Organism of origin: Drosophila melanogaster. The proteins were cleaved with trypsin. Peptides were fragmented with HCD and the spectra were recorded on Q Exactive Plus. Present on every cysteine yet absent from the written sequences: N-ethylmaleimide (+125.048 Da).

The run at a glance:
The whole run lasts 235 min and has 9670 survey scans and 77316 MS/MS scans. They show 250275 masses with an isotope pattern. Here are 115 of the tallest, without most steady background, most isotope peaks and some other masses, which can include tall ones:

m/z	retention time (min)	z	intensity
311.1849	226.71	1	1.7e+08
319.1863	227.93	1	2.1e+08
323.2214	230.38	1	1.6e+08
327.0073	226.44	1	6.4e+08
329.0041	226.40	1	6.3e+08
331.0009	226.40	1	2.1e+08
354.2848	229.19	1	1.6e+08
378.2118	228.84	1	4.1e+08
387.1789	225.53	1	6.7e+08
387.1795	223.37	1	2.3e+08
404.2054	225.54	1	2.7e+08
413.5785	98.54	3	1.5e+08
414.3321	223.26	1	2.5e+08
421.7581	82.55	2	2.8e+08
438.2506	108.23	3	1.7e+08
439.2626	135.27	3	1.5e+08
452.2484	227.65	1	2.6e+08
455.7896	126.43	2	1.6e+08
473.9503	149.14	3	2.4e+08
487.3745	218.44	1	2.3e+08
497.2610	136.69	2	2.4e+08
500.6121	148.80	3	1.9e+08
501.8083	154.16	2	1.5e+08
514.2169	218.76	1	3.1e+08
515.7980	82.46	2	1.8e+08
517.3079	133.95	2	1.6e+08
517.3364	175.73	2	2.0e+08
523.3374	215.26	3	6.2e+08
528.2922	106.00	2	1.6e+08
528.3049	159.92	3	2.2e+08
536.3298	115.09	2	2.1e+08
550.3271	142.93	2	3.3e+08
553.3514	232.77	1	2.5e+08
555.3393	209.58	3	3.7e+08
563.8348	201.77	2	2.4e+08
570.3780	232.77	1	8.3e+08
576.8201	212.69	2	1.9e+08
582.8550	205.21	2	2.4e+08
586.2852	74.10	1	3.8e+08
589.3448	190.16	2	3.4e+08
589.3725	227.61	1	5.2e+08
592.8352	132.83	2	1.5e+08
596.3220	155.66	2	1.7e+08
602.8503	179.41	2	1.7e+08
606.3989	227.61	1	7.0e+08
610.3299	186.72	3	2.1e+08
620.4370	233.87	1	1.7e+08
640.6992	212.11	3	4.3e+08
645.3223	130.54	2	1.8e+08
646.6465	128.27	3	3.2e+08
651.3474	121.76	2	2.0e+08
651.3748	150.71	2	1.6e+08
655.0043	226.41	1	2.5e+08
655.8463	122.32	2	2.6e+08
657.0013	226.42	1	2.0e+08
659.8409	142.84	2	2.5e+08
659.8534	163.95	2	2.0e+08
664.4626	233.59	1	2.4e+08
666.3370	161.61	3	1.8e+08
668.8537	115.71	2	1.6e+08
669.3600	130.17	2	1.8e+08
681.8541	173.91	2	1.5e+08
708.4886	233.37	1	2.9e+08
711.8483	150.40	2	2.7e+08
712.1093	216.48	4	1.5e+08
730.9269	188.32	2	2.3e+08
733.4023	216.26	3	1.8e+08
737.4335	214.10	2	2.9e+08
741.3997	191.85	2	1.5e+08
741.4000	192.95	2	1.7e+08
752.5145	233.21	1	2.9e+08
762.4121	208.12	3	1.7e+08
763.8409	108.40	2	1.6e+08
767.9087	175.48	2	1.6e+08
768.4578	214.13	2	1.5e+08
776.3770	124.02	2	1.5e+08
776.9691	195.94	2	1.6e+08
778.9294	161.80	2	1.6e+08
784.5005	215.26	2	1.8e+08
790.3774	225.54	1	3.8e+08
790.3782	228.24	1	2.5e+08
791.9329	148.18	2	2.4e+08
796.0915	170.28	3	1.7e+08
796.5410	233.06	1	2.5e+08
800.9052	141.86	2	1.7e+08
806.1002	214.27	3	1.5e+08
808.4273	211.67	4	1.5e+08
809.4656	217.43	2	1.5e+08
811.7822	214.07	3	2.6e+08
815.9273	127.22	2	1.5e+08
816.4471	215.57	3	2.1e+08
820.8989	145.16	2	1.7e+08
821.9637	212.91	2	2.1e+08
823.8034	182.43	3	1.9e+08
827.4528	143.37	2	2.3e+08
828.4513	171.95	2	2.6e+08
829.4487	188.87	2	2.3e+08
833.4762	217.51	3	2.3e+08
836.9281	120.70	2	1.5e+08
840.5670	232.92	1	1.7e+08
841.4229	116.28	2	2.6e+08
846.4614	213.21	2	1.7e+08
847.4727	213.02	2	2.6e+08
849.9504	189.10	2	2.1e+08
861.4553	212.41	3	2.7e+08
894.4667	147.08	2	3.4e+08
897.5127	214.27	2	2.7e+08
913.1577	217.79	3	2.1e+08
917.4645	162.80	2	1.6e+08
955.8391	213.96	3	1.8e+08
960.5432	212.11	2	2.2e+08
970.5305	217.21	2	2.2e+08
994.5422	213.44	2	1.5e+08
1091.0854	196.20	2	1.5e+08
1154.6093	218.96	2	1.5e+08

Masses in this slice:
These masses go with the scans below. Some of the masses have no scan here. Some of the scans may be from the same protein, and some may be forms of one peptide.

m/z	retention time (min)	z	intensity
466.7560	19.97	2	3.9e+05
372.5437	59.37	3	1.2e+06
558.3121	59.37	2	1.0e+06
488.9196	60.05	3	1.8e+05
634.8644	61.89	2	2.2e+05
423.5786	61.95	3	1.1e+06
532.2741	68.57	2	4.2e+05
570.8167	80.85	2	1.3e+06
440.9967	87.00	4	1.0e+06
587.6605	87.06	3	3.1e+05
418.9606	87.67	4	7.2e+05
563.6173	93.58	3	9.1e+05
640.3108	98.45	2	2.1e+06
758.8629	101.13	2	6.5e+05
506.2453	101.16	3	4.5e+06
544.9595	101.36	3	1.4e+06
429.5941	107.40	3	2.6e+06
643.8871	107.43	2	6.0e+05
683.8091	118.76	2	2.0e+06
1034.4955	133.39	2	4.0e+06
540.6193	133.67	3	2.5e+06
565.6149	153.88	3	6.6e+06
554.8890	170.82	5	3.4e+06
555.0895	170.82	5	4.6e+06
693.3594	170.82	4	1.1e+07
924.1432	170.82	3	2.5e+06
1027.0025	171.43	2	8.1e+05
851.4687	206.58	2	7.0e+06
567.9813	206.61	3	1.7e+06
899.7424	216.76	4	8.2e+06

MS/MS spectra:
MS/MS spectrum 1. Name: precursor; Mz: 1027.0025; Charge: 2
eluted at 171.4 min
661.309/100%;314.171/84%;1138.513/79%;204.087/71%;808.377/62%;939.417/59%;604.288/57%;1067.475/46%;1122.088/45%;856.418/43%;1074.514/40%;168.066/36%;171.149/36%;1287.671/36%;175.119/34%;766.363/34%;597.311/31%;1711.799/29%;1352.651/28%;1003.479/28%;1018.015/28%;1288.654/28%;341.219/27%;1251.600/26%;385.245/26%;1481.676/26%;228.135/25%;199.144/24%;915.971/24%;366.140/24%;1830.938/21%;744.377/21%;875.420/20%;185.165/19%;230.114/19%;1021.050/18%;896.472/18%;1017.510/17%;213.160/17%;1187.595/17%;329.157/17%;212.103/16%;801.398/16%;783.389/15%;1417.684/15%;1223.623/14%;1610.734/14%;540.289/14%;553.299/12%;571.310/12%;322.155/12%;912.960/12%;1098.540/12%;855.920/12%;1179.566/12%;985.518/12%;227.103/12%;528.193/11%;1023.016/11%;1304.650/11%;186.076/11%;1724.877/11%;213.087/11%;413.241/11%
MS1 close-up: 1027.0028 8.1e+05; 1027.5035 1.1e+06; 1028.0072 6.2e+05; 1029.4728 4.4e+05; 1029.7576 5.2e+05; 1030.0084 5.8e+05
What it could be: {"LVQTEETLAQMFGPGQM(ox)R as its M+1 isotope": 0.98}
Source protein: Dynamin-like GTPase OPA1, mitochondrial (opa1-like-RA, E8NH94)
Fragment annotation: y1 at 175.119 | a2 at 185.165 | int GPG at 212.103 | b2 at 213.160 | int VQ at 228.135 | int QT at 230.114 | y2 at 322.155 | b3 at 341.219 | y5-CH4SO at 540.289 | b5-H2O at 553.299 | b5 at 571.310 | y6-CH4SO at 597.311 | y5 at 604.288 | y6 at 661.309 | y7-CH4SO at 744.377 | b7-H2O at 783.389 | b7 at 801.398 | y7 at 808.377 | y8-CH4SO at 875.420 | b8-H2O at 896.472 | y8 at 939.417 | b9 at 985.518 | y9-CH4SO at 1003.479 | y9 at 1067.475 | y10-CH4SO at 1074.514 | y10 at 1138.513 | y11-CH4SO at 1187.595 | y11 at 1251.600 | y12-CH4SO at 1288.654 | y12 at 1352.651 | y13-CH4SO at 1417.684 | y13 at 1481.676 | y14 at 1610.734

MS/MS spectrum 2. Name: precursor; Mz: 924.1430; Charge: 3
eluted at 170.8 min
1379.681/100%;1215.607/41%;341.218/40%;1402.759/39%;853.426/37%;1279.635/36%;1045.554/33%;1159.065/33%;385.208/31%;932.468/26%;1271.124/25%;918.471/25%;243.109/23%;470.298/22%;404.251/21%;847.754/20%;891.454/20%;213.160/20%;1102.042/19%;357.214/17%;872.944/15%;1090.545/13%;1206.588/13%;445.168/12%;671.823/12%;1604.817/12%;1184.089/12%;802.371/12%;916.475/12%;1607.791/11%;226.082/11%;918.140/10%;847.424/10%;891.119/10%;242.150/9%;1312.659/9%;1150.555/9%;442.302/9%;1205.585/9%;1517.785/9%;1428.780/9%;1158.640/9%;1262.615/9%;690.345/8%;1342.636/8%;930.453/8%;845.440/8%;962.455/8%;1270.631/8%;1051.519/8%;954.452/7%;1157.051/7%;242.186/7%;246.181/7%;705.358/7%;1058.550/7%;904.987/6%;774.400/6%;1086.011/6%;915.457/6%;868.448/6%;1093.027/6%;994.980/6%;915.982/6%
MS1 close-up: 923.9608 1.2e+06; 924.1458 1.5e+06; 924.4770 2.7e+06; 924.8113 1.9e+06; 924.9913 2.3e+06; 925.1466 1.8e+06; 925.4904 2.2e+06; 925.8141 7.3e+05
What it could be: {"VIQLNTLEDRFVHDKQEWDSAVK": 0.99}
Source protein: Dynamin-like GTPase OPA1, mitochondrial (opa1-like-RA, E8NH94)
Fragment annotation: b2 at 213.160 | int IQ at 242.150 | y2 at 246.181 | b3 at 341.218 | y4 at 404.251 | y11 2+ at 671.823 | y6 at 705.358 | y21 3+ at 853.426 | y14 2+ at 872.944 | y22 3+ at 891.119 | y22 3+ M+1 at 891.454 | b15 2+ at 904.987 | p-H2O 3+ at 918.140 | p-NH3 3+ at 918.471 | y15 2+ at 930.453 | y8 at 962.455 | y16 2+ at 994.980 | y17 2+ at 1051.519 | y9 at 1090.545 | y18 2+ at 1102.042 | y19-NH3 2+ at 1150.555 | y19 2+ at 1159.065 | b19 2+ at 1184.089 | y10 at 1205.585 | y10 M+1 at 1206.588 | y20 2+ at 1215.607 | y21-H2O 2+ at 1270.631 | y21-NH3 2+ at 1271.124 | y21 2+ at 1279.635 | b22 2+ at 1312.659 | y11 at 1342.636 | b12 at 1428.780
Looks chimeric with: IKDIPNTLSSFEDLTR/2 at m/z 924.99, with b2 at 242.186 | b3 at 357.214 | b4 at 470.298 | y8 at 954.452 | y12 at 1379.681 | y14 at 1607.791

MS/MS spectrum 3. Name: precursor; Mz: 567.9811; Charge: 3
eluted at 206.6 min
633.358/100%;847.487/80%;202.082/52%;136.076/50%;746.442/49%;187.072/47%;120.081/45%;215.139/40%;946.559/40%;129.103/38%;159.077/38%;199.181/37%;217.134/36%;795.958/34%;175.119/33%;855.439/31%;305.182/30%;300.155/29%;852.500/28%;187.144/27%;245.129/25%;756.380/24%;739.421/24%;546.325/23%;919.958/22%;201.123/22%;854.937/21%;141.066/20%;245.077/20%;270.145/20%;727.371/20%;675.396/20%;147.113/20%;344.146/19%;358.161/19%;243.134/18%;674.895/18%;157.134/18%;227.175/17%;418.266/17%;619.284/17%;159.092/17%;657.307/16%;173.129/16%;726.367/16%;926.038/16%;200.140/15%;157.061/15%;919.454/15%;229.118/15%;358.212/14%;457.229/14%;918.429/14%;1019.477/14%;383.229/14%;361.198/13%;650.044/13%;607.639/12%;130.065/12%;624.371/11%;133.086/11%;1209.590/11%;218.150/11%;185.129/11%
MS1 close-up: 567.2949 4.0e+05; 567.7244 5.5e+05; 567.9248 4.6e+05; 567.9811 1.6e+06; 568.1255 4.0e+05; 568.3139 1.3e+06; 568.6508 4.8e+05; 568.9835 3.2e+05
What it could be: {"GEILDEVVTLSQISAK": 0.99}
Source protein: Dynamin-like GTPase OPA1, mitochondrial (opa1-like-RA, E8NH94)
Fragment annotation: y1-H2O at 129.103 | y1 at 147.113 | a2 at 159.077 | b2 at 187.072 | y2-H2O at 200.140 | y2-NH3 at 201.123 | y2 at 218.150 | b3 at 300.155 | y3 at 305.182 | int DEV at 344.146 | int LDE at 358.161 | y4 at 418.266 | int LDEV at 457.229 | y5 at 546.325 | y6 at 633.358 | b6 at 657.307 | y7 at 746.442 | b7 at 756.380 | y8 at 847.487 | b8 at 855.439 | y9 at 946.559

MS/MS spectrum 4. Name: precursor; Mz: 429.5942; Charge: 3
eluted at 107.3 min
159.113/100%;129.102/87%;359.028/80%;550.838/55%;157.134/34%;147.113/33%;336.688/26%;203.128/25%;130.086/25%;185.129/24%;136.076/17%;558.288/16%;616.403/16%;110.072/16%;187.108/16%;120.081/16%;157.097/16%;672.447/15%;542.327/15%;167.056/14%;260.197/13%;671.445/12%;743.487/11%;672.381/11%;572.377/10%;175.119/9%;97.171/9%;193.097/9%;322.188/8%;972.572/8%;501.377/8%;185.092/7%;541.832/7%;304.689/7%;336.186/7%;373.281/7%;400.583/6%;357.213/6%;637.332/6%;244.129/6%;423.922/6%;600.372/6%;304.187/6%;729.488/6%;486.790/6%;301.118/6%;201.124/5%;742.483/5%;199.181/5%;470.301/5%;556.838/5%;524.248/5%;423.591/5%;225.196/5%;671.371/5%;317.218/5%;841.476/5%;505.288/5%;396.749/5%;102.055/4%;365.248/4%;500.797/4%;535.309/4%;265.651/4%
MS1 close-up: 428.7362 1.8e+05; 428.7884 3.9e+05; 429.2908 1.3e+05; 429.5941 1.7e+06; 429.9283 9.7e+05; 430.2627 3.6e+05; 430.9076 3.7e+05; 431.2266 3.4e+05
What it could be: {"SVKNELDKILK": 0.99}
Source protein: Dynamin-like GTPase OPA1, mitochondrial (opa1-like-RA, E8NH94)
Fragment annotation: imm E at 102.055 | y1-H2O at 129.102 | y1-NH3 at 130.086 | y1 at 147.113 | a2 at 159.113 | b2 at 187.108 | y2 at 260.197 | b6 2+ at 336.186 | int LDK at 357.213 | y6 2+ at 365.248 | y3 at 373.281 | y10 3+ at 400.583 | p-H2O 3+ at 423.591 | p-NH3 3+ at 423.922 | int LDKI at 470.301 | y8 2+ at 486.790 | y4 at 501.377 | b9-H2O 2+ at 505.288 | y9-H2O 2+ at 541.832 | y9-NH3 2+ at 542.327 | y9 2+ at 550.838 | b5 at 558.288 | y10 2+ at 600.372 | y5 at 616.403 | b6 at 671.371 | y6 at 729.488 | y8 at 972.572

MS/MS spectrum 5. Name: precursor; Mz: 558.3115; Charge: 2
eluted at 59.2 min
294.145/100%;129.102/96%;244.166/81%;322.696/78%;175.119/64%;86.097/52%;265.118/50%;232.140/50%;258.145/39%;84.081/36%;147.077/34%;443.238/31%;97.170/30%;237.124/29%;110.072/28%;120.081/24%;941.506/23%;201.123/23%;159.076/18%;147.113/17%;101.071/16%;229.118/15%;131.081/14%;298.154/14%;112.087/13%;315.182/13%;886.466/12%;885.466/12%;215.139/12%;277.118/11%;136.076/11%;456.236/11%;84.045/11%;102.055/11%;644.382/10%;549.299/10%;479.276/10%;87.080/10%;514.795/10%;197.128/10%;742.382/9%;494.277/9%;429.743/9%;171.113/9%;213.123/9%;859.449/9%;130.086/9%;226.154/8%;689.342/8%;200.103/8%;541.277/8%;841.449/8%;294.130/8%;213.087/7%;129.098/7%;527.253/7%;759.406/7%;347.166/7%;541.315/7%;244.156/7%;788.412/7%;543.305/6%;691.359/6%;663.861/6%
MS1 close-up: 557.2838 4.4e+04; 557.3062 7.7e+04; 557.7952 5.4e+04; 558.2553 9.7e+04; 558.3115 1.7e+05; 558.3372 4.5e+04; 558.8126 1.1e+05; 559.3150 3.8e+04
What it could be: {"SAVVDEAIRR": 0.99}
Source protein: Dynamin-like GTPase OPA1, mitochondrial (opa1-like-RA, E8NH94)
Fragment annotation: imm E-H2O at 84.045 | imm L/I at 86.097 | imm E at 102.055 | imm R-NH3 at 112.087 | a2 at 131.081 | b2 at 159.076 | y1 at 175.119 | b3 at 258.145 | y5 2+ at 322.696 | y7 2+ at 429.743 | y8 2+ at 479.276 | y9 2+ at 514.795 | y5 at 644.382 | y6-NH3 at 742.382 | y6 at 759.406 | y7-NH3 at 841.449 | b9 at 941.506

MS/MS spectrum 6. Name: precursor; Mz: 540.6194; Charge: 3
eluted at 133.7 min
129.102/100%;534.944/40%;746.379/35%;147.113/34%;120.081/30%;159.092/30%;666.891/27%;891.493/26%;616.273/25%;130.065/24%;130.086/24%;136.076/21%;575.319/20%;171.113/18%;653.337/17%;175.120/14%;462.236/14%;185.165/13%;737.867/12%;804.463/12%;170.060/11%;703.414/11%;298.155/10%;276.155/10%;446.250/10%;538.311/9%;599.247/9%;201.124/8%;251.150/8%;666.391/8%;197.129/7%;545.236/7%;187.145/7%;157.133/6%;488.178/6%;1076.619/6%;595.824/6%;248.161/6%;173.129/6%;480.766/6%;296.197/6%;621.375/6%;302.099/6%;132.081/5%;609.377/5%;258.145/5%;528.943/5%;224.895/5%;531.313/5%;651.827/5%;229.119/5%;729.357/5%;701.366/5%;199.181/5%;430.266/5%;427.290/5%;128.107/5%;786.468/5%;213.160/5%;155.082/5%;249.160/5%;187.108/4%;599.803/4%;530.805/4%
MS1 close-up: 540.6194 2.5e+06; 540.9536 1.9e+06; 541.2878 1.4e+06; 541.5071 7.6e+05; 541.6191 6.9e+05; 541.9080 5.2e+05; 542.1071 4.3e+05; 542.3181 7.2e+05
What it could be: {"KWDDALSTKLWEK": 0.99}
Source protein: Dynamin-like GTPase OPA1, mitochondrial (opa1-like-RA, E8NH94)
Fragment annotation: y1-H2O at 129.102 | y1-NH3 at 130.086 | y1 at 147.113 | imm W at 159.092 | int LS-CO at 173.129 | int LS at 201.124 | y2-H2O at 258.145 | y2 at 276.155 | b2-NH3 at 298.155 | int DDA at 302.099 | int LSTK at 430.266 | y7 2+ at 446.250 | y3 at 462.236 | int WDDA at 488.178 | p-NH3 3+ at 534.944 | y9 2+ at 538.311 | b4 at 545.236 | y4 at 575.319 | y10 2+ at 595.824 | b5-NH3 at 599.247 | b5 at 616.273 | y11 2+ at 653.337 | a6 at 701.366 | y5 at 703.414 | b6 at 729.357 | y12-NH3 2+ at 737.867 | y12 2+ at 746.379 | y6 at 804.463 | y7 at 891.493

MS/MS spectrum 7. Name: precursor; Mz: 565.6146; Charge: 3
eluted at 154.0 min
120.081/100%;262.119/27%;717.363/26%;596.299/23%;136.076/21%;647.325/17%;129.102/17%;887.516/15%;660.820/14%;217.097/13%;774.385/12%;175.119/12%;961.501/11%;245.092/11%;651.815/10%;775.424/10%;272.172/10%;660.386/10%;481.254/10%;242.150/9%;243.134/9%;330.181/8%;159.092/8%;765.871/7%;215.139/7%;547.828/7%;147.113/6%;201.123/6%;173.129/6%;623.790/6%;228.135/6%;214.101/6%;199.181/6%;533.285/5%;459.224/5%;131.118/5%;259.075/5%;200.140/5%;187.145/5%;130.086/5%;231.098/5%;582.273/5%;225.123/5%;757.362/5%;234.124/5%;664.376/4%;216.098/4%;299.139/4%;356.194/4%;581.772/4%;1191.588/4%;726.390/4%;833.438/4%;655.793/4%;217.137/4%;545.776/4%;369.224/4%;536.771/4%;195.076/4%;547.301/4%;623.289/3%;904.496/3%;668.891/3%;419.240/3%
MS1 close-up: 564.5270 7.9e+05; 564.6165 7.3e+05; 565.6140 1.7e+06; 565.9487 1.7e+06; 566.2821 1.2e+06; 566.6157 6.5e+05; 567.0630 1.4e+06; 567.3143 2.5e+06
What it could be: {"FNLETEWKNNFPR": 0.99}
Source protein: Dynamin-like GTPase OPA1, mitochondrial (opa1-like-RA, E8NH94)
Fragment annotation: imm F at 120.081 | imm W at 159.092 | y1 at 175.119 | int NL-CO at 200.140 | int LE-CO at 215.139 | int LE-H2O at 225.123 | int NL at 228.135 | int ET at 231.098 | a2 at 234.124 | int LE at 243.134 | b2-NH3 at 245.092 | b2 at 262.119 | y2 at 272.172 | y3 at 419.240 | y7 2+ at 481.254 | y4 at 533.285 | y8-H2O 2+ at 536.771 | y8 2+ at 545.776 | y9 2+ at 596.299 | y5 at 647.325 | y10-H2O 2+ at 651.815 | y10 2+ at 660.820 | y11 2+ at 717.363 | y12-NH3 2+ at 765.871 | y12 2+ at 774.385 | y6 at 775.424 | y7 at 961.501 | y9 at 1191.588

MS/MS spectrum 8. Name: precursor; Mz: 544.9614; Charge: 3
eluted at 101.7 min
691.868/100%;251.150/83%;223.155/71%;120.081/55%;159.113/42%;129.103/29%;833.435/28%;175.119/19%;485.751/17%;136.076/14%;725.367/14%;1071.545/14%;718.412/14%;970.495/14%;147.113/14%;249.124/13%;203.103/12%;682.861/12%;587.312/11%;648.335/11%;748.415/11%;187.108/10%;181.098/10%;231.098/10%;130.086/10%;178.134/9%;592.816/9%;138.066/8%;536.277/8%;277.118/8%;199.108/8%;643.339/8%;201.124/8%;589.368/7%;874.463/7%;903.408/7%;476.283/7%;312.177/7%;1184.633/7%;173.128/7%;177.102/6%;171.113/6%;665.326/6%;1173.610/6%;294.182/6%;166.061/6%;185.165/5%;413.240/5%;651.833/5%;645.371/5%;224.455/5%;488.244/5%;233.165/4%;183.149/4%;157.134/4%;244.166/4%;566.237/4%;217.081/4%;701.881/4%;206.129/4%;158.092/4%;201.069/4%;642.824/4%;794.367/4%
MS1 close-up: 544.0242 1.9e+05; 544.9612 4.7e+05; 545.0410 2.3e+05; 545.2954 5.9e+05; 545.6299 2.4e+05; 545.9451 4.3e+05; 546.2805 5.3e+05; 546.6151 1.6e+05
What it could be: {"HLPTLTHDELTTVR": 0.99}
Source protein: Dynamin-like GTPase OPA1, mitochondrial (opa1-like-RA, E8NH94)
Fragment annotation: y1-NH3 at 158.092 | int PT-CO at 171.113 | int TV-CO at 173.128 | y1 at 175.119 | int PT-H2O at 181.098 | int PT at 199.108 | int TV at 201.124 | int TT at 203.103 | a2 at 223.155 | b2 at 251.150 | int PTLT at 413.240 | y4 at 476.283 | y8 2+ at 485.751 | y9 2+ at 536.277 | y5 at 589.368 | y10 2+ at 592.816 | y11 2+ at 643.339 | b6-H2O at 645.371 | int PTLTHD at 665.326 | y12-H2O 2+ at 682.861 | y12 2+ at 691.868 | y6 at 718.412 | y13 2+ at 748.415 | y7 at 833.435 | y8 at 970.495 | y9 at 1071.545 | y10 at 1184.633

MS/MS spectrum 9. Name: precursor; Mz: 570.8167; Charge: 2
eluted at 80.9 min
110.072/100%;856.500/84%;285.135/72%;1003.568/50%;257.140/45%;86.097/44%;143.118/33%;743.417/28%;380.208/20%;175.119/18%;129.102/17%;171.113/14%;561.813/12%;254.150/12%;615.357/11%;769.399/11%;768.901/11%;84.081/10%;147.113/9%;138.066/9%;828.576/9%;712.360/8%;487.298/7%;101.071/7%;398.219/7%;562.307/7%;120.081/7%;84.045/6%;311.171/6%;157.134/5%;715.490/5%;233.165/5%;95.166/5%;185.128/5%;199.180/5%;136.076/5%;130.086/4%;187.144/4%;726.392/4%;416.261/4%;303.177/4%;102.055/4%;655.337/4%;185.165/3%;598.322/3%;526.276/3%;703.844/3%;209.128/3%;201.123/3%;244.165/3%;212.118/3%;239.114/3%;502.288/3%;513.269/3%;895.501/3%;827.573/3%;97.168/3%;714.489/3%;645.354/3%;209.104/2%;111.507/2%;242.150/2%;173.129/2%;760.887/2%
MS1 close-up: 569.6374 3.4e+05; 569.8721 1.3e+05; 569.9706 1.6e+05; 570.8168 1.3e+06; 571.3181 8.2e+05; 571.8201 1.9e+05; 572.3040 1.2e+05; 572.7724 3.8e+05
What it could be: {"HFLQQALQR": 0.99}
Source protein: Dynamin-like GTPase OPA1, mitochondrial (opa1-like-RA, E8NH94)
Fragment annotation: imm Q-NH3 at 84.045 | imm L/I at 86.097 | imm Q at 101.071 | imm H at 110.072 | imm F at 120.081 | int AL-CO at 157.134 | y1 at 175.119 | int AL at 185.128 | int LQ at 242.150 | a2 at 257.140 | b2 at 285.135 | y2 at 303.177 | b3-H2O at 380.208 | b3 at 398.219 | y3 at 416.261 | y4 at 487.298 | y8 2+ at 502.288 | b4 at 526.276 | p-H2O 2+ at 561.813 | p-NH3 2+ at 562.307 | y5 at 615.357 | y6-NH3 at 726.392 | y6 at 743.417 | y7 at 856.500 | y8 at 1003.568

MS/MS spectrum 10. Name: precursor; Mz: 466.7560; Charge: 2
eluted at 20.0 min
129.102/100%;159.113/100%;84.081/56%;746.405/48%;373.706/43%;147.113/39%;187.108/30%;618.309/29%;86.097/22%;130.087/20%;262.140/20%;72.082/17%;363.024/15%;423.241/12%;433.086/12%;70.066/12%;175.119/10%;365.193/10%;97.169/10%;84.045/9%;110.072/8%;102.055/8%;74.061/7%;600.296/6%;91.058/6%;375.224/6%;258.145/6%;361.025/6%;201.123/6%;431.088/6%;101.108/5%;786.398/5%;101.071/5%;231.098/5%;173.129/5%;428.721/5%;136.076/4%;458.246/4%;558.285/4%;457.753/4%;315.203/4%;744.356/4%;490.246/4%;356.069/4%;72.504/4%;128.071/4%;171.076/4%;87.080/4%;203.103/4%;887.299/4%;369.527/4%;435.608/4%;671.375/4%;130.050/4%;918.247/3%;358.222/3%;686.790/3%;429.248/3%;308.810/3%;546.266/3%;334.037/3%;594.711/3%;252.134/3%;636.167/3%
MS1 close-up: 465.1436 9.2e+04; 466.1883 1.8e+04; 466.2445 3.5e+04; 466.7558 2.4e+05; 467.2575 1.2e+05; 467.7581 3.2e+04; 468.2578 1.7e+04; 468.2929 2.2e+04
Compared with scan 4, this peptide measures about 354.26 Da lighter. Recurring here: scan 4's b2, b5, b6 and y1. Moved by the same mass, divided by the ion's charge: that scan's y5 to 262.140 (y2 here), y6 to 375.224 (y3 here), y8 to 618.309 (y5 here), y9 2+ to 373.706 (y6 2+ here), y10 2+ to 423.241 (y7 2+ here).
What it could be: {"SVKNELDK": 0.99}
Source protein: Dynamin-like GTPase OPA1, mitochondrial (opa1-like-RA, E8NH94)
Fragment annotation: imm V at 72.082 | imm E-H2O at 84.045 | imm K-NH3 at 84.081 | imm L/I at 86.097 | imm K at 101.108 | imm E at 102.055 | y1-H2O at 129.102 | y1-NH3 at 130.087 | y1 at 147.113 | a2 at 159.113 | b2 at 187.108 | y2 at 262.140 | b3 at 315.203 | y6-NH3 2+ at 365.193 | y6 2+ at 373.706 | y3 at 375.224 | y7 2+ at 423.241 | b4 at 429.248 | p-H2O 2+ at 457.753 | p-NH3 2+ at 458.246 | b5 at 558.285 | y5-H2O at 600.296 | y5 at 618.309 | b6 at 671.375 | y6 at 746.405 | b7 at 786.398

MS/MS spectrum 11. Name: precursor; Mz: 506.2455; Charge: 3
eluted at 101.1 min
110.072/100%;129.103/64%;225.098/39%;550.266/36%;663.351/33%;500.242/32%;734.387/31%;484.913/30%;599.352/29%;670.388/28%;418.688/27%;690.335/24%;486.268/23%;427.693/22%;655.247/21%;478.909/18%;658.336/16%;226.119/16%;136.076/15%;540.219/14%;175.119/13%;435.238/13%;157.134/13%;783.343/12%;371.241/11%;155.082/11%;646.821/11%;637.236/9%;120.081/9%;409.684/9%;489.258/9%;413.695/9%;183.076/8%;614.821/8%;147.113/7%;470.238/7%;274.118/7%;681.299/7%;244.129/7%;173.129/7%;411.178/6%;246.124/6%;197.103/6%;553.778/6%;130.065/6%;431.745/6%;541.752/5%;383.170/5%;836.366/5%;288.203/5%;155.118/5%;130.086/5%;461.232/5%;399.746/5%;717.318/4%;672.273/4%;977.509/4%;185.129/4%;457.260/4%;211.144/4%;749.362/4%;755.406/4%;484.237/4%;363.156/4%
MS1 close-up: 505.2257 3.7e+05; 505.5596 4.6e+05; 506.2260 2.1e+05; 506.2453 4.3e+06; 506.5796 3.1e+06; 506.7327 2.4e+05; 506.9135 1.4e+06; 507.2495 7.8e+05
What it could be: {"HSWEDKAIDM(ox)LR": 0.99}
Source protein: Dynamin-like GTPase OPA1, mitochondrial (opa1-like-RA, E8NH94)
Fragment annotation: imm H at 110.072 | int AI-CO at 157.134 | y1 at 175.119 | int AI at 185.129 | a2 at 197.103 | b2 at 225.098 | int DK at 244.129 | int SW-CO at 246.124 | int SW at 274.118 | y2 at 288.203 | y3-CH4SO at 371.241 | b6-H2O 2+ at 383.170 | y7-CH4SO 2+ at 399.746 | b3 at 411.178 | b7-H2O 2+ at 418.688 | b7 2+ at 427.693 | y7 2+ at 431.745 | y3 at 435.238 | y8-CH4SO 2+ at 457.260 | b8 2+ at 484.237 | p-CH4SO 3+ at 484.913 | y4-CH4SO at 486.268 | y8 2+ at 489.258 | p-H2O 3+ at 500.242 | b4 at 540.219 | b9 2+ at 541.752 | y4 at 550.266 | y9 2+ at 553.778 | y5-CH4SO at 599.352 | y10-CH4SO 2+ at 614.821 | b5-H2O at 637.236 | y10 2+ at 646.821 | b5 at 655.247 | y11-CH4SO 2+ at 658.336 | y5 at 663.351 | y6-CH4SO at 670.388 | y11 2+ at 690.335 | y6 at 734.387 | b6 at 783.343 | b7-H2O at 836.366 | y8 at 977.509

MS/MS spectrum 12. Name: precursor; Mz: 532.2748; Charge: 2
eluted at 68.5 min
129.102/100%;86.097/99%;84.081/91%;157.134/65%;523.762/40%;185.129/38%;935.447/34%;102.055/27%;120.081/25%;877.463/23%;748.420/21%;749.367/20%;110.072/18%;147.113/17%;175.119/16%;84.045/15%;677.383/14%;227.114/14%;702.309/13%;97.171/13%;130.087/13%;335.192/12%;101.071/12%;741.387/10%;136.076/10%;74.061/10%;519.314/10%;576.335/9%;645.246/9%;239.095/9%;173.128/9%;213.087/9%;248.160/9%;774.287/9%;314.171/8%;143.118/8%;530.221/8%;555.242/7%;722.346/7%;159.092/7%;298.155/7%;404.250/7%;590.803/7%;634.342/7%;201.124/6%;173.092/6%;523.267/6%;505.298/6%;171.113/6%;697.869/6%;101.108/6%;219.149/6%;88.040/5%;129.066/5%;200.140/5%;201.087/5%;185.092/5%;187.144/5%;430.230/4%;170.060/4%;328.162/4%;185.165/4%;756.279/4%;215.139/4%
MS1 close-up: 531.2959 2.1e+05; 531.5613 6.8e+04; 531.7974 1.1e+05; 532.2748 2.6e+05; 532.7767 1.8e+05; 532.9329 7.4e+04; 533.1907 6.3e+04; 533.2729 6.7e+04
Against scan 6, this peptide measures about 556.30 Da lighter. Shared peaks include scan 6's y1. Shifted by that mass: scan 6's y6 to 248.160 (y2 here), y7 to 335.192 (y3 here).
What it could be: {"KWDDALSTK": 0.99}
Source protein: Dynamin-like GTPase OPA1, mitochondrial (opa1-like-RA, E8NH94)
Fragment annotation: imm T at 74.061 | imm K-NH3 at 84.081 | imm L/I at 86.097 | imm D at 88.040 | a1 at 101.108 | y1-H2O at 129.102 | y1-NH3 at 130.087 | y1 at 147.113 | imm W at 159.092 | y2 at 248.160 | b2-NH3 at 298.155 | y3 at 335.192 | y5 at 519.314 | p-H2O 2+ at 523.267 | p-NH3 2+ at 523.762 | y6 at 634.342 | y7 at 749.367 | y8 at 935.447
Looks chimeric with: ALEATATGSLK/2 at m/z 531.30, with b2 at 185.129 | b3 at 314.171 | y4 at 404.250 | y5 at 505.298 | y6 at 576.335 | y7 at 677.383 | y8 at 748.420 | y9 at 877.463

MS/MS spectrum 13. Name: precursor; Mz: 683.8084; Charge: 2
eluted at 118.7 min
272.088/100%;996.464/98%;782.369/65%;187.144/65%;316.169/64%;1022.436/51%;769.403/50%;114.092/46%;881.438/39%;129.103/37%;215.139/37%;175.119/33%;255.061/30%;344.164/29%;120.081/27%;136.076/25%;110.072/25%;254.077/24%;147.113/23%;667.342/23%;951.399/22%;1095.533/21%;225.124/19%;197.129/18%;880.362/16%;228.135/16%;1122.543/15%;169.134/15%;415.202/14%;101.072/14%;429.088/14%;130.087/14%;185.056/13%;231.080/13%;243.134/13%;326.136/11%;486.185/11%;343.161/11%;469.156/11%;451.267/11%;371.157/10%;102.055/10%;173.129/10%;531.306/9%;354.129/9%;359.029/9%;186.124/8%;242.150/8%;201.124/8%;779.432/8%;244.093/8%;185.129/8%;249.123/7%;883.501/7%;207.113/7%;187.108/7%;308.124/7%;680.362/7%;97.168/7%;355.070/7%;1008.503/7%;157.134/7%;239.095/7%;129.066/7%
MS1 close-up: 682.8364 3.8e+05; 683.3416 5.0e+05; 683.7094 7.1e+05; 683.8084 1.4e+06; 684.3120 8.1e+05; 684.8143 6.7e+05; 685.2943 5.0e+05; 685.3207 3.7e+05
What it could be: {"(ac)-DNVDVDTDYIR": 0.25}
Source protein: Dynamin-like GTPase OPA1, mitochondrial (opa1-like-RA, E8NH94), if the peptide is right
Fragment annotation: imm Y at 136.076 | y1 at 175.119 | a2 at 244.093 | b2-H2O at 254.077 | b2-NH3 at 255.061 | b2 at 272.088 | a3 at 343.161 | b3-NH3 at 354.129 | b3 at 371.157 | y3 at 451.267 | b4-NH3 at 469.156 | b4 at 486.185 | y5 at 667.342 | y6 at 782.369 | y7 at 881.438 | y8 at 996.464 | y9 at 1095.533

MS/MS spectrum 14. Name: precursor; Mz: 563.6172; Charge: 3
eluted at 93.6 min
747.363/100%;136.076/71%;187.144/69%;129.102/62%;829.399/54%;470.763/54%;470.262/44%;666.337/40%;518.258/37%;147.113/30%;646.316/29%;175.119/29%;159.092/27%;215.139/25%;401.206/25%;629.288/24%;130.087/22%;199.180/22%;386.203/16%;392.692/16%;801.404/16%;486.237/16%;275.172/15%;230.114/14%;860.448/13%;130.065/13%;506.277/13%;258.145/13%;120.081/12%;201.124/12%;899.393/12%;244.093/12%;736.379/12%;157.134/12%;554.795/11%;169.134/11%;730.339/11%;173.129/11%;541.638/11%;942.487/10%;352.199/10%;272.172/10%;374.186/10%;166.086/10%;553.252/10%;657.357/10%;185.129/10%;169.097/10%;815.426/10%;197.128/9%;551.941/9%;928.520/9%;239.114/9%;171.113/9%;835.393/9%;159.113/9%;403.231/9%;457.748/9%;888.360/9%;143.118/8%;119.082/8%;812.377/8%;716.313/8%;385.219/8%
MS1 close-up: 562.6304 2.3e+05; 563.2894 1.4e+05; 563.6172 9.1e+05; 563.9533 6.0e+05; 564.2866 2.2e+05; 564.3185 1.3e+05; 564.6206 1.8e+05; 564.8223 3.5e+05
What it could be: {"ITHWQYLTQDQQK": 0.99}
Source protein: Dynamin-like GTPase OPA1, mitochondrial (opa1-like-RA, E8NH94)
Fragment annotation: y1-H2O at 129.102 | y1-NH3 at 130.087 | imm Y at 136.076 | y1 at 147.113 | imm W at 159.092 | a2 at 187.144 | b2-H2O at 197.128 | b2 at 215.139 | int TQ at 230.114 | int TH at 239.114 | int QD at 244.093 | y2-NH3 at 258.145 | y2 at 275.172 | b3 at 352.199 | y6 2+ at 374.186 | y3-H2O at 385.219 | y3-NH3 at 386.203 | y3 at 403.231 | y4 at 518.258 | int THWQ at 553.252 | y5-NH3 at 629.288 | y5 at 646.316 | b5 at 666.337 | y6-NH3 at 730.339 | y6 at 747.363 | a6 at 801.404 | b6-NH3 at 812.377 | b6 at 829.399 | y7 at 860.448 | b7 at 942.487

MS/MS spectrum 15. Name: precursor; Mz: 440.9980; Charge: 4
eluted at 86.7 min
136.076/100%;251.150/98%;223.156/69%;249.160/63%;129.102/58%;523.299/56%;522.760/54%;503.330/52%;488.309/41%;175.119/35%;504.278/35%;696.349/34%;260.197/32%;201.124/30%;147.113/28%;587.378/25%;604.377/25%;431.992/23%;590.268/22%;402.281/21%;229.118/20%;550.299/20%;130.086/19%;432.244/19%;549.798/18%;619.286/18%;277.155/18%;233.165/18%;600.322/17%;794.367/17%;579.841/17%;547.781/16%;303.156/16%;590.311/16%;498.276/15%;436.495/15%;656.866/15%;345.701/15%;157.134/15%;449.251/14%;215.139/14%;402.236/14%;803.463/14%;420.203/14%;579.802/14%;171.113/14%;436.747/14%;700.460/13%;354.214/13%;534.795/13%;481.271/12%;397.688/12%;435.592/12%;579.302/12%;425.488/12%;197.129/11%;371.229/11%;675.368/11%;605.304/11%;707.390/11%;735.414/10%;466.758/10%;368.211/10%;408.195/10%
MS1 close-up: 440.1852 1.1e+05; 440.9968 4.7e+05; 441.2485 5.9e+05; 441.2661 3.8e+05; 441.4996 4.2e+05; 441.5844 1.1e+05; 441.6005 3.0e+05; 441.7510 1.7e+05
Compared with scan 8, this peptide measures about 128.10 Da heavier. The peaks in common include that scan's b2. Moved by the same mass, divided by the ion's charge: that scan's y4 to 604.377 (y5 here), y8 2+ to 549.798 (y9 2+ here), y9 2+ to 600.322 (y10 2+ here), y10 2+ to 656.866 (y11 2+ here), y11 2+ to 707.390 (y12 2+ here).
What it could be: {"HLPTLTHDELTTVRK": 0.99}
Source protein: Dynamin-like GTPase OPA1, mitochondrial (opa1-like-RA, E8NH94)
Fragment annotation: y1-H2O at 129.102 | y1-NH3 at 130.086 | y1 at 147.113 | a2 at 223.156 | b2 at 251.150 | y3 at 402.281 | p-H2O 4+ at 436.495 | p-H2O 4+ M+1 at 436.747 | b4 at 449.251 | y8 2+ at 481.271 | y4 at 503.330 | y13 3+ at 504.278 | b9 2+ at 522.760 | y9 2+ at 549.798 | int PTLTH at 550.299 | b10 2+ at 579.302 | b10 2+ M+1 at 579.802 | y10 2+ at 600.322 | y5 at 604.377 | y11 2+ at 656.866 | y12 2+ at 707.390
Looks chimeric with: KLHDQLVVEIK/3 at m/z 441.27, with y2 at 260.197 | y4 at 488.309 | y5 at 587.378 | y6 at 700.460 | b6 at 735.414

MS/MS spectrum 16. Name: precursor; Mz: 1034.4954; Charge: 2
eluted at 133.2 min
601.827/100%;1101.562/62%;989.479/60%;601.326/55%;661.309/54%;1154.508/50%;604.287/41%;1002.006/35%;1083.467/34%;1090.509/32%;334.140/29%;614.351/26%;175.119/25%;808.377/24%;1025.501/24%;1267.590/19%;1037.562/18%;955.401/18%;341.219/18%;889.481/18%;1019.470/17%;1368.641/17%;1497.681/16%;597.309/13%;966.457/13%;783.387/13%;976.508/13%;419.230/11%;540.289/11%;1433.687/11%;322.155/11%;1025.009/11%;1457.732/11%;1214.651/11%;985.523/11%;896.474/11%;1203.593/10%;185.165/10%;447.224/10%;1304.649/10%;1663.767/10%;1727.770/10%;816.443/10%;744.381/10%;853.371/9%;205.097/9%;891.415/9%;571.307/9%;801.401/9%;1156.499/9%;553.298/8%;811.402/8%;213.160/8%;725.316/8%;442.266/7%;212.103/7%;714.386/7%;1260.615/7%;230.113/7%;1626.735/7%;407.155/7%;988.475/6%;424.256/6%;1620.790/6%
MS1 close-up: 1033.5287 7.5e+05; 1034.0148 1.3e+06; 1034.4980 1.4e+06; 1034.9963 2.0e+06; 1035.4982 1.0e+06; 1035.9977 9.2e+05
What it could be: {"LVQTEETLAQM(ox)FGPGQM(ox)R": 0.99}
Source protein: Dynamin-like GTPase OPA1, mitochondrial (opa1-like-RA, E8NH94)
Fragment annotation: y1 at 175.119 | a2 at 185.165 | int GPG at 212.103 | b2 at 213.160 | y2 at 322.155 | b3 at 341.219 | b4-H2O at 424.256 | b4 at 442.266 | y5-CH4SO at 540.289 | b5-H2O at 553.298 | b5 at 571.307 | y6-CH4SO at 597.309 | y5 at 604.287 | y6 at 661.309 | y7-CH4SO at 744.381 | b7-H2O at 783.387 | b7 at 801.401 | y7 at 808.377 | y8-CH4SO at 891.415 | b8-H2O at 896.474 | b9 at 985.523 | y9-CH4SO at 1019.470 | y9 at 1083.467 | y10-CH4SO at 1090.509 | y10 at 1154.508 | y11-CH4SO at 1203.593 | b11 at 1260.615 | y11 at 1267.590 | y12-CH4SO at 1304.649 | y12 at 1368.641 | y13-CH4SO at 1433.687 | y13 at 1497.681 | y14 at 1626.735 | y15-CH4SO at 1663.767 | y15 at 1727.770

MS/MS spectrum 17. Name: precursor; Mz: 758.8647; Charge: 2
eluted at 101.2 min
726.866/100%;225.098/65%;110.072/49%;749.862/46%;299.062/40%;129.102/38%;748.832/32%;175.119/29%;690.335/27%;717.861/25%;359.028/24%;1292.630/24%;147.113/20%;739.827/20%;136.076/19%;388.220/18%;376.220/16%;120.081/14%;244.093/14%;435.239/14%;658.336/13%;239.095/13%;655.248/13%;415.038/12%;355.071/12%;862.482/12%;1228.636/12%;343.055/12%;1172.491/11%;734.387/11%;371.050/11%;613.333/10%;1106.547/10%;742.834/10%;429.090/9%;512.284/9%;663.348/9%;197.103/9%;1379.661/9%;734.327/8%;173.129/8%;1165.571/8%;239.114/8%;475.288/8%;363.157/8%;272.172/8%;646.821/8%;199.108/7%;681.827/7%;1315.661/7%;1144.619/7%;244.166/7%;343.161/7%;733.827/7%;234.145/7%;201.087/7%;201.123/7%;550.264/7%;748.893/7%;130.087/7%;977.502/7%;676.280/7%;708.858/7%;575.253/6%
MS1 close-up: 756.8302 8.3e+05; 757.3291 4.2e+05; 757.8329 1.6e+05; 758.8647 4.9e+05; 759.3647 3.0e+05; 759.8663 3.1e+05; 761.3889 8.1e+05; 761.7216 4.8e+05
Same neutral mass as scan 11, at another charge and at about the same time. Shared peaks include scan 11's y1, y3, y4, y5, y6, y8, y10 2+ and y11 2+.
What it could be: {"HSWEDKAIDM(ox)LR": 0.99}
Source protein: Dynamin-like GTPase OPA1, mitochondrial (opa1-like-RA, E8NH94)
Fragment annotation: imm H at 110.072 | y1 at 175.119 | a2 at 197.103 | b2 at 225.098 | y3 at 435.239 | y4 at 550.264 | y10 2+ at 646.821 | b5 at 655.248 | y11-CH4SO 2+ at 658.336 | y5 at 663.348 | y11-NH3 2+ at 681.827 | y11 2+ at 690.335 | p-CH4SO 2+ at 726.866 | y6 at 734.387 | p-H2O 2+ at 749.862 | y7 at 862.482 | y8 at 977.502 | y9 at 1106.547 | y10-CH4SO at 1228.636 | y10 at 1292.630 | y11-CH4SO at 1315.661 | y11 at 1379.661

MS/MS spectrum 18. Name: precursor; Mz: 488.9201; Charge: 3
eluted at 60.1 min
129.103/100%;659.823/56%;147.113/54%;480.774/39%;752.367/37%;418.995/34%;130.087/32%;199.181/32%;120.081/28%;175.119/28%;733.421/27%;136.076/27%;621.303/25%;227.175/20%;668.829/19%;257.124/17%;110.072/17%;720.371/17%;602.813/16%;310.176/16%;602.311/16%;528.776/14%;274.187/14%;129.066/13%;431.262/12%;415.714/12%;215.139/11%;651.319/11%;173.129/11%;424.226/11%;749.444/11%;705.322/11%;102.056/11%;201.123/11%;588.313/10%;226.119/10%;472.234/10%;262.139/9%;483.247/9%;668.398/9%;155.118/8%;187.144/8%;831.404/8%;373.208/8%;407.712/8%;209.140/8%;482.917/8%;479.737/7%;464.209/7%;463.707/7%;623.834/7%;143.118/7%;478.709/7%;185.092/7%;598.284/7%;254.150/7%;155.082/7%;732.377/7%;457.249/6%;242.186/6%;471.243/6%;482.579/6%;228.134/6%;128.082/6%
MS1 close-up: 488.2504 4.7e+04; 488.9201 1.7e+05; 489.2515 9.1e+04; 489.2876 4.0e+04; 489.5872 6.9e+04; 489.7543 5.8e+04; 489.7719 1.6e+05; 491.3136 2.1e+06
What it could be: {"LRESGRDELFDK": 0.90}
Source protein: Dynamin-like GTPase OPA1, mitochondrial (opa1-like-RA, E8NH94)
Fragment annotation: imm E at 102.056 | imm F at 120.081 | y1-H2O at 129.103 | y1-NH3 at 130.087 | y1 at 147.113 | y2 at 262.139 | b7 2+ at 407.712 | b8 2+ at 472.234 | p-H2O 3+ at 482.917 | p-NH3 3+ at 483.247 | b9 2+ at 528.776 | y10 2+ at 598.284 | b10 2+ at 602.311 | b10 2+ M+1 at 602.813 | b11 2+ at 659.823

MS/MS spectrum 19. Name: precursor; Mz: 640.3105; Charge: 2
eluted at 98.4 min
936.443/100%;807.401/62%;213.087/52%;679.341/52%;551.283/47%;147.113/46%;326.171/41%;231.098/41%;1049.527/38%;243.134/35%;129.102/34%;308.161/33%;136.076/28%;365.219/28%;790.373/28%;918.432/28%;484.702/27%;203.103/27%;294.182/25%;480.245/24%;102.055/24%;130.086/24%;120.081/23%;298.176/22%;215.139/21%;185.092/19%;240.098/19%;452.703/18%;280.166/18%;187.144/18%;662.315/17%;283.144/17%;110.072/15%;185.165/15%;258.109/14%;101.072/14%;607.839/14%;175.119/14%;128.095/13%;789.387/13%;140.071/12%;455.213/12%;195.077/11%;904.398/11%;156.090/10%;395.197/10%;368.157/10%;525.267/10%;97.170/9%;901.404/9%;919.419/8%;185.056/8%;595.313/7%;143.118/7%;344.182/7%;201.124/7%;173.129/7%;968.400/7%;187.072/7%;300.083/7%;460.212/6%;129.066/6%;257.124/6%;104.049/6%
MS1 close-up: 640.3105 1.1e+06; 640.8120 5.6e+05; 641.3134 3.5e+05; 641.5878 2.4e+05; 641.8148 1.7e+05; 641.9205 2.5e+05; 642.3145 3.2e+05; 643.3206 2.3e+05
What it could be: {"ETIEQQADAFK": 0.99}
Source protein: Dynamin-like GTPase OPA1, mitochondrial (opa1-like-RA, E8NH94)
Fragment annotation: imm Q at 101.072 | a1 at 102.055 | imm F at 120.081 | y1-H2O at 129.102 | y1-NH3 at 130.086 | y1 at 147.113 | int AD at 187.072 | int TI-CO at 187.144 | a2 at 203.103 | b2-H2O at 213.087 | int TI at 215.139 | b2 at 231.098 | int EQ-H2O at 240.098 | int IE at 243.134 | int QQ at 257.124 | int EQ at 258.109 | y2 at 294.182 | b3-H2O at 326.171 | b3 at 344.182 | y3 at 365.219 | y7-H2O 2+ at 395.197 | b4-H2O at 455.213 | y8-NH3 2+ at 460.212 | y4 at 480.245 | y9 2+ at 525.267 | y5 at 551.283 | y6-NH3 at 662.315 | y6 at 679.341 | y7-H2O at 789.387 | y7-NH3 at 790.373 | y7 at 807.401 | y8-H2O at 918.432 | y8-NH3 at 919.419 | y8 at 936.443 | y9 at 1049.527

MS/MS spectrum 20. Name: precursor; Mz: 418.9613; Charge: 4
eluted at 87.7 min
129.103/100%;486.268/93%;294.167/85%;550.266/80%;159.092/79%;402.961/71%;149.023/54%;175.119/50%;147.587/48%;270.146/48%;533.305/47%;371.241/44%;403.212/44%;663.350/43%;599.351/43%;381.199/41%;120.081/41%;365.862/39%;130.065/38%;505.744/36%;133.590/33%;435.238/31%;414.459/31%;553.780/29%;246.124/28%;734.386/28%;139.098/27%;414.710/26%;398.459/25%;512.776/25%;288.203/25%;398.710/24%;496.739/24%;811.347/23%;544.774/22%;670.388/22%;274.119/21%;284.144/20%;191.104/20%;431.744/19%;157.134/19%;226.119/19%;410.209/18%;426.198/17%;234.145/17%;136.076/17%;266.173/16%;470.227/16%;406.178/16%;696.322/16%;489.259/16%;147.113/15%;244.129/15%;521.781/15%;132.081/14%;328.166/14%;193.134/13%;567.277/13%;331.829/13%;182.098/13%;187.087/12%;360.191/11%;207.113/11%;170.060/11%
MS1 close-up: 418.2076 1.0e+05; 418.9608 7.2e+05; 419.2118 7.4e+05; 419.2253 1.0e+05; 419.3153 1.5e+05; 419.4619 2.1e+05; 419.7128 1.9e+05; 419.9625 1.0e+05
Compared with scan 17, the neutral mass is about 156.10 Da heavier. The peaks in common include that scan's y1, y3, y4, y5 and y6. Shifted by that mass: that scan's b2 to 381.199 (b3 here), b5 to 811.347 (b6 here).
What it could be: {"RHSWEDKAIDM(ox)LR": 0.99}
Source protein: Dynamin-like GTPase OPA1, mitochondrial (opa1-like-RA, E8NH94)
Fragment annotation: b2 2+ at 147.587 | imm W at 159.092 | y1 at 175.119 | b3-H2O 2+ at 182.098 | b3 2+ at 191.104 | int DK at 244.129 | int SW-CO at 246.124 | a2 at 266.173 | int SW at 274.119 | b4 2+ at 284.144 | y2 at 288.203 | b2 at 294.167 | y3-CH4SO at 371.241 | b3 at 381.199 | p-CH4SO 4+ at 402.961 | p-CH4SO 4+ M+1 at 403.212 | b6 2+ at 406.178 | p-H2O 4+ at 414.459 | p-H2O 4+ M+1 at 414.710 | y7 2+ at 431.744 | y3 at 435.238 | b7 2+ at 470.227 | y4-CH4SO at 486.268 | y8 2+ at 489.259 | b8-H2O 2+ at 496.739 | b8 2+ at 505.744 | y9-CH4SO 2+ at 521.781 | y9-H2O 2+ at 544.774 | y4 at 550.266 | y9 2+ at 553.780 | b4 at 567.277 | y5-CH4SO at 599.351 | y5 at 663.350 | y6-CH4SO at 670.388 | b5 at 696.322 | y6 at 734.386 | b6 at 811.347

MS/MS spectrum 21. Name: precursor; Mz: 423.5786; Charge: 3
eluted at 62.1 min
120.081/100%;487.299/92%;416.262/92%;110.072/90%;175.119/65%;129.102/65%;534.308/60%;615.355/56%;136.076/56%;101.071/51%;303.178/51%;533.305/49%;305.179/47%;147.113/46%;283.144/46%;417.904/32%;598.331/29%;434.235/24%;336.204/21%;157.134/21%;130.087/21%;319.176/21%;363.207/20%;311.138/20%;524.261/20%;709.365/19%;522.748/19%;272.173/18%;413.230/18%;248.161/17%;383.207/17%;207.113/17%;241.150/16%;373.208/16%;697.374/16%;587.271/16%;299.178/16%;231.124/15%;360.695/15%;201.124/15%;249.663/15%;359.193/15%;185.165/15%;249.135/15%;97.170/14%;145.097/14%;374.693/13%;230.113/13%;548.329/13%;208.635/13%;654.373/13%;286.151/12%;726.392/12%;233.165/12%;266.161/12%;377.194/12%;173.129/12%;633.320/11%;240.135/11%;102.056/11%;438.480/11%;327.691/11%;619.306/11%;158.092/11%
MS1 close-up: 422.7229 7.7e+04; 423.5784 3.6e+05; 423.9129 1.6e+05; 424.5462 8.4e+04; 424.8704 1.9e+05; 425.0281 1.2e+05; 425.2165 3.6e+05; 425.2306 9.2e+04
Against scan 9, this peptide measures about 128.10 Da heavier. Recurring here: that scan's y1, y2, y3, y4 and y5. Shifted by that mass: scan 9's b2 to 413.230 (b3 here), b4 to 654.373 (b5 here).
What it could be: {"KHFLQQALQR": 0.99}
Source protein: Dynamin-like GTPase OPA1, mitochondrial (opa1-like-RA, E8NH94)
Fragment annotation: imm Q at 101.071 | imm H at 110.072 | imm F at 120.081 | y1-NH3 at 158.092 | y1 at 175.119 | y3 2+ at 208.635 | b2-NH3 at 249.135 | b2 at 266.161 | y2-NH3 at 286.151 | y2 at 303.178 | b5-NH3 2+ at 319.176 | b5 2+ at 327.691 | b6-NH3 2+ at 383.207 | b3 at 413.230 | y3 at 416.262 | p-NH3 3+ at 417.904 | y4 at 487.299 | y5-NH3 at 598.331 | y5 at 615.355 | b5 at 654.373 | y6-NH3 at 726.392

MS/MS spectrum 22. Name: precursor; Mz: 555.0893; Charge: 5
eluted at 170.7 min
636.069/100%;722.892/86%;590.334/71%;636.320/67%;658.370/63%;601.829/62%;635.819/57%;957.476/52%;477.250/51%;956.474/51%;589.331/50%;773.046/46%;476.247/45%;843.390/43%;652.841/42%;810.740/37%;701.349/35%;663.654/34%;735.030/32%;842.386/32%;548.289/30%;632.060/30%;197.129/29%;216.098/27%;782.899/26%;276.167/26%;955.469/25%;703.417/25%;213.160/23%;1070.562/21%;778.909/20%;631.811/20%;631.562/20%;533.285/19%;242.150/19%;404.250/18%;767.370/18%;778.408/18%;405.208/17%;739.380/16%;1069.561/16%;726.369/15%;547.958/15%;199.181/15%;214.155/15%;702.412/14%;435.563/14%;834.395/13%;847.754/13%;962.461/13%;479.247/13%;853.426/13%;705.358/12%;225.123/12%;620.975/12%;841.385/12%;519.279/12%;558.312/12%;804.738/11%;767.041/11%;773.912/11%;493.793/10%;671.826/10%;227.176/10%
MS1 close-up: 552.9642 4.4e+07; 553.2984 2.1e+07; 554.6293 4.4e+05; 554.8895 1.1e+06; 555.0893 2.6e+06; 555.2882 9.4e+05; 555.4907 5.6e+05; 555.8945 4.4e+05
What it could be: {"VIQLNTLEDRFVHDKQEWDSAVK as its M+1 isotope": 0.95}
Source protein: Dynamin-like GTPase OPA1, mitochondrial (opa1-like-RA, E8NH94)
Fragment annotation: b2 at 213.160 | y4 at 404.250 | y5 at 519.279 | y16 3+ at 663.654 | y11 2+ at 671.826 | y17 3+ at 701.349 | y6 at 705.358 | y18 3+ at 735.030 | y19 3+ at 773.046 | y20 3+ at 810.740 | y7 at 834.395 | y21 3+ at 853.426 | y8 at 962.461

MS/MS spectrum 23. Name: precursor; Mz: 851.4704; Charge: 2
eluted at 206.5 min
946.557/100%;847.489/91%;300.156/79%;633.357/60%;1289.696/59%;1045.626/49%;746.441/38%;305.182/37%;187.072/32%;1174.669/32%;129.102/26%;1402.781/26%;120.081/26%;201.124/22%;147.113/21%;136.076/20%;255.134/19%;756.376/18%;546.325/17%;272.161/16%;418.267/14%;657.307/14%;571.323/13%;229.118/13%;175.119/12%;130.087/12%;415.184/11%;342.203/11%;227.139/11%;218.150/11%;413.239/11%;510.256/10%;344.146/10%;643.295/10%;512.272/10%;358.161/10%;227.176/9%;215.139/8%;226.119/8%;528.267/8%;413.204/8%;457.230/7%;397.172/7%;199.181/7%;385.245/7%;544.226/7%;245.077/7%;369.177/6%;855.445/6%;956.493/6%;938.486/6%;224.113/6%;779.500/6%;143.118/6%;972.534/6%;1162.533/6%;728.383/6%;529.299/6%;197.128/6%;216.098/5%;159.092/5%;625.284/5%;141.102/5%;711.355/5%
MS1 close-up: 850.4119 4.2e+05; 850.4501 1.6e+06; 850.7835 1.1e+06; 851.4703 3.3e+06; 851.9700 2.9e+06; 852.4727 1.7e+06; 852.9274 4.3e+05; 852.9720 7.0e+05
Same neutral mass as scan 3, in a different charge state and at about the same time. Shared peaks include scan 3's y2, y3, y4, y5, y6, y7, y8 and y9.
What it could be: {"GEILDEVVTLSQISAK": 0.99}
Source protein: Dynamin-like GTPase OPA1, mitochondrial (opa1-like-RA, E8NH94)
Fragment annotation: y1-H2O at 129.102 | y1-NH3 at 130.087 | y1 at 147.113 | b2 at 187.072 | int TL-H2O at 197.128 | int IL-CO at 199.181 | y2-NH3 at 201.124 | int TL at 215.139 | int SQ at 216.098 | y2 at 218.150 | int IL at 227.176 | int LD at 229.118 | int DE at 245.077 | a3 at 272.161 | b3 at 300.156 | y3 at 305.182 | int ILD at 342.203 | int DEV at 344.146 | int LDE at 358.161 | a4 at 385.245 | b4 at 413.239 | y4 at 418.267 | int LDEV at 457.230 | b5-H2O at 510.256 | b5 at 528.267 | y5-NH3 at 529.299 | y5 at 546.325 | y6 at 633.357 | b6 at 657.307 | a7 at 728.383 | y7 at 746.441 | b7 at 756.376 | y8 at 847.489 | b8 at 855.445 | b9-H2O at 938.486 | y9 at 946.557 | b9 at 956.493 | y10 at 1045.626 | y11 at 1174.669 | y12 at 1289.696 | y13 at 1402.781

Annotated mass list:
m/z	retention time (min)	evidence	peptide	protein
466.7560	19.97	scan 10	SVKNELDK	opa1-like-RA
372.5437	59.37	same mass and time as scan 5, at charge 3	SAVVDEAIRR	opa1-like-RA
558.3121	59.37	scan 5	SAVVDEAIRR	opa1-like-RA
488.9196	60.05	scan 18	LRESGRDELFDK	opa1-like-RA
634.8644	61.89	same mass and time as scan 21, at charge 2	KHFLQQALQR	opa1-like-RA
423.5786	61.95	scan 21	KHFLQQALQR	opa1-like-RA
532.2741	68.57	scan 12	KWDDALSTK	opa1-like-RA
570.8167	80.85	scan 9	HFLQQALQR	opa1-like-RA
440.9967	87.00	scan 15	HLPTLTHDELTTVRK	opa1-like-RA
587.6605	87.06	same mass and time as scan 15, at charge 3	HLPTLTHDELTTVRK	opa1-like-RA
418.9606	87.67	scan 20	RHSWEDKAIDM(ox)LR	opa1-like-RA
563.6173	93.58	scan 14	ITHWQYLTQDQQK	opa1-like-RA
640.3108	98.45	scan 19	ETIEQQADAFK	opa1-like-RA
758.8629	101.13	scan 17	HSWEDKAIDM(ox)LR	opa1-like-RA
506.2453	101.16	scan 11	HSWEDKAIDM(ox)LR	opa1-like-RA
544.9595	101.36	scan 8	HLPTLTHDELTTVR	opa1-like-RA
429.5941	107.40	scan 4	SVKNELDKILK	opa1-like-RA
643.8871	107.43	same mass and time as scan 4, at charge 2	SVKNELDKILK	opa1-like-RA
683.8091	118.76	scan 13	(ac)-DNVDVDTDYIR (only a guess)	opa1-like-RA, if the peptide is right
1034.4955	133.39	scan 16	LVQTEETLAQM(ox)FGPGQM(ox)R	opa1-like-RA
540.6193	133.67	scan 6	KWDDALSTKLWEK	opa1-like-RA
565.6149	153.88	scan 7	FNLETEWKNNFPR	opa1-like-RA
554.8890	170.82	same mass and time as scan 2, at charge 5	VIQLNTLEDRFVHDKQEWDSAVK	opa1-like-RA
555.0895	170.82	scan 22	VIQLNTLEDRFVHDKQEWDSAVK as its M+1 isotope	opa1-like-RA
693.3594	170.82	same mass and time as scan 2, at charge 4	VIQLNTLEDRFVHDKQEWDSAVK	opa1-like-RA
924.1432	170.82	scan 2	VIQLNTLEDRFVHDKQEWDSAVK	opa1-like-RA
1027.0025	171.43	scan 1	LVQTEETLAQMFGPGQM(ox)R as its M+1 isotope	opa1-like-RA
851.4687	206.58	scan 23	GEILDEVVTLSQISAK	opa1-like-RA
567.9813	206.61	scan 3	GEILDEVVTLSQISAK	opa1-like-RA
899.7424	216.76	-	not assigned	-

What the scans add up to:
- Scans 1, 2, 3, 4, 5, 6, 7, 8, 9, 10, 11, 12, 14, 15, 16, 17, 18, 19, 20, 21, 22 and 23: 18 peptides of Dynamin-like GTPase OPA1, mitochondrial (opa1-like-RA, E8NH94). These scans cover residues 569-579, 583-607, 610-638, 711-755, 765-782, 784-796, 799-809, 814-828 and 852-861 of its 969 residues. Scan 13 may belong here too.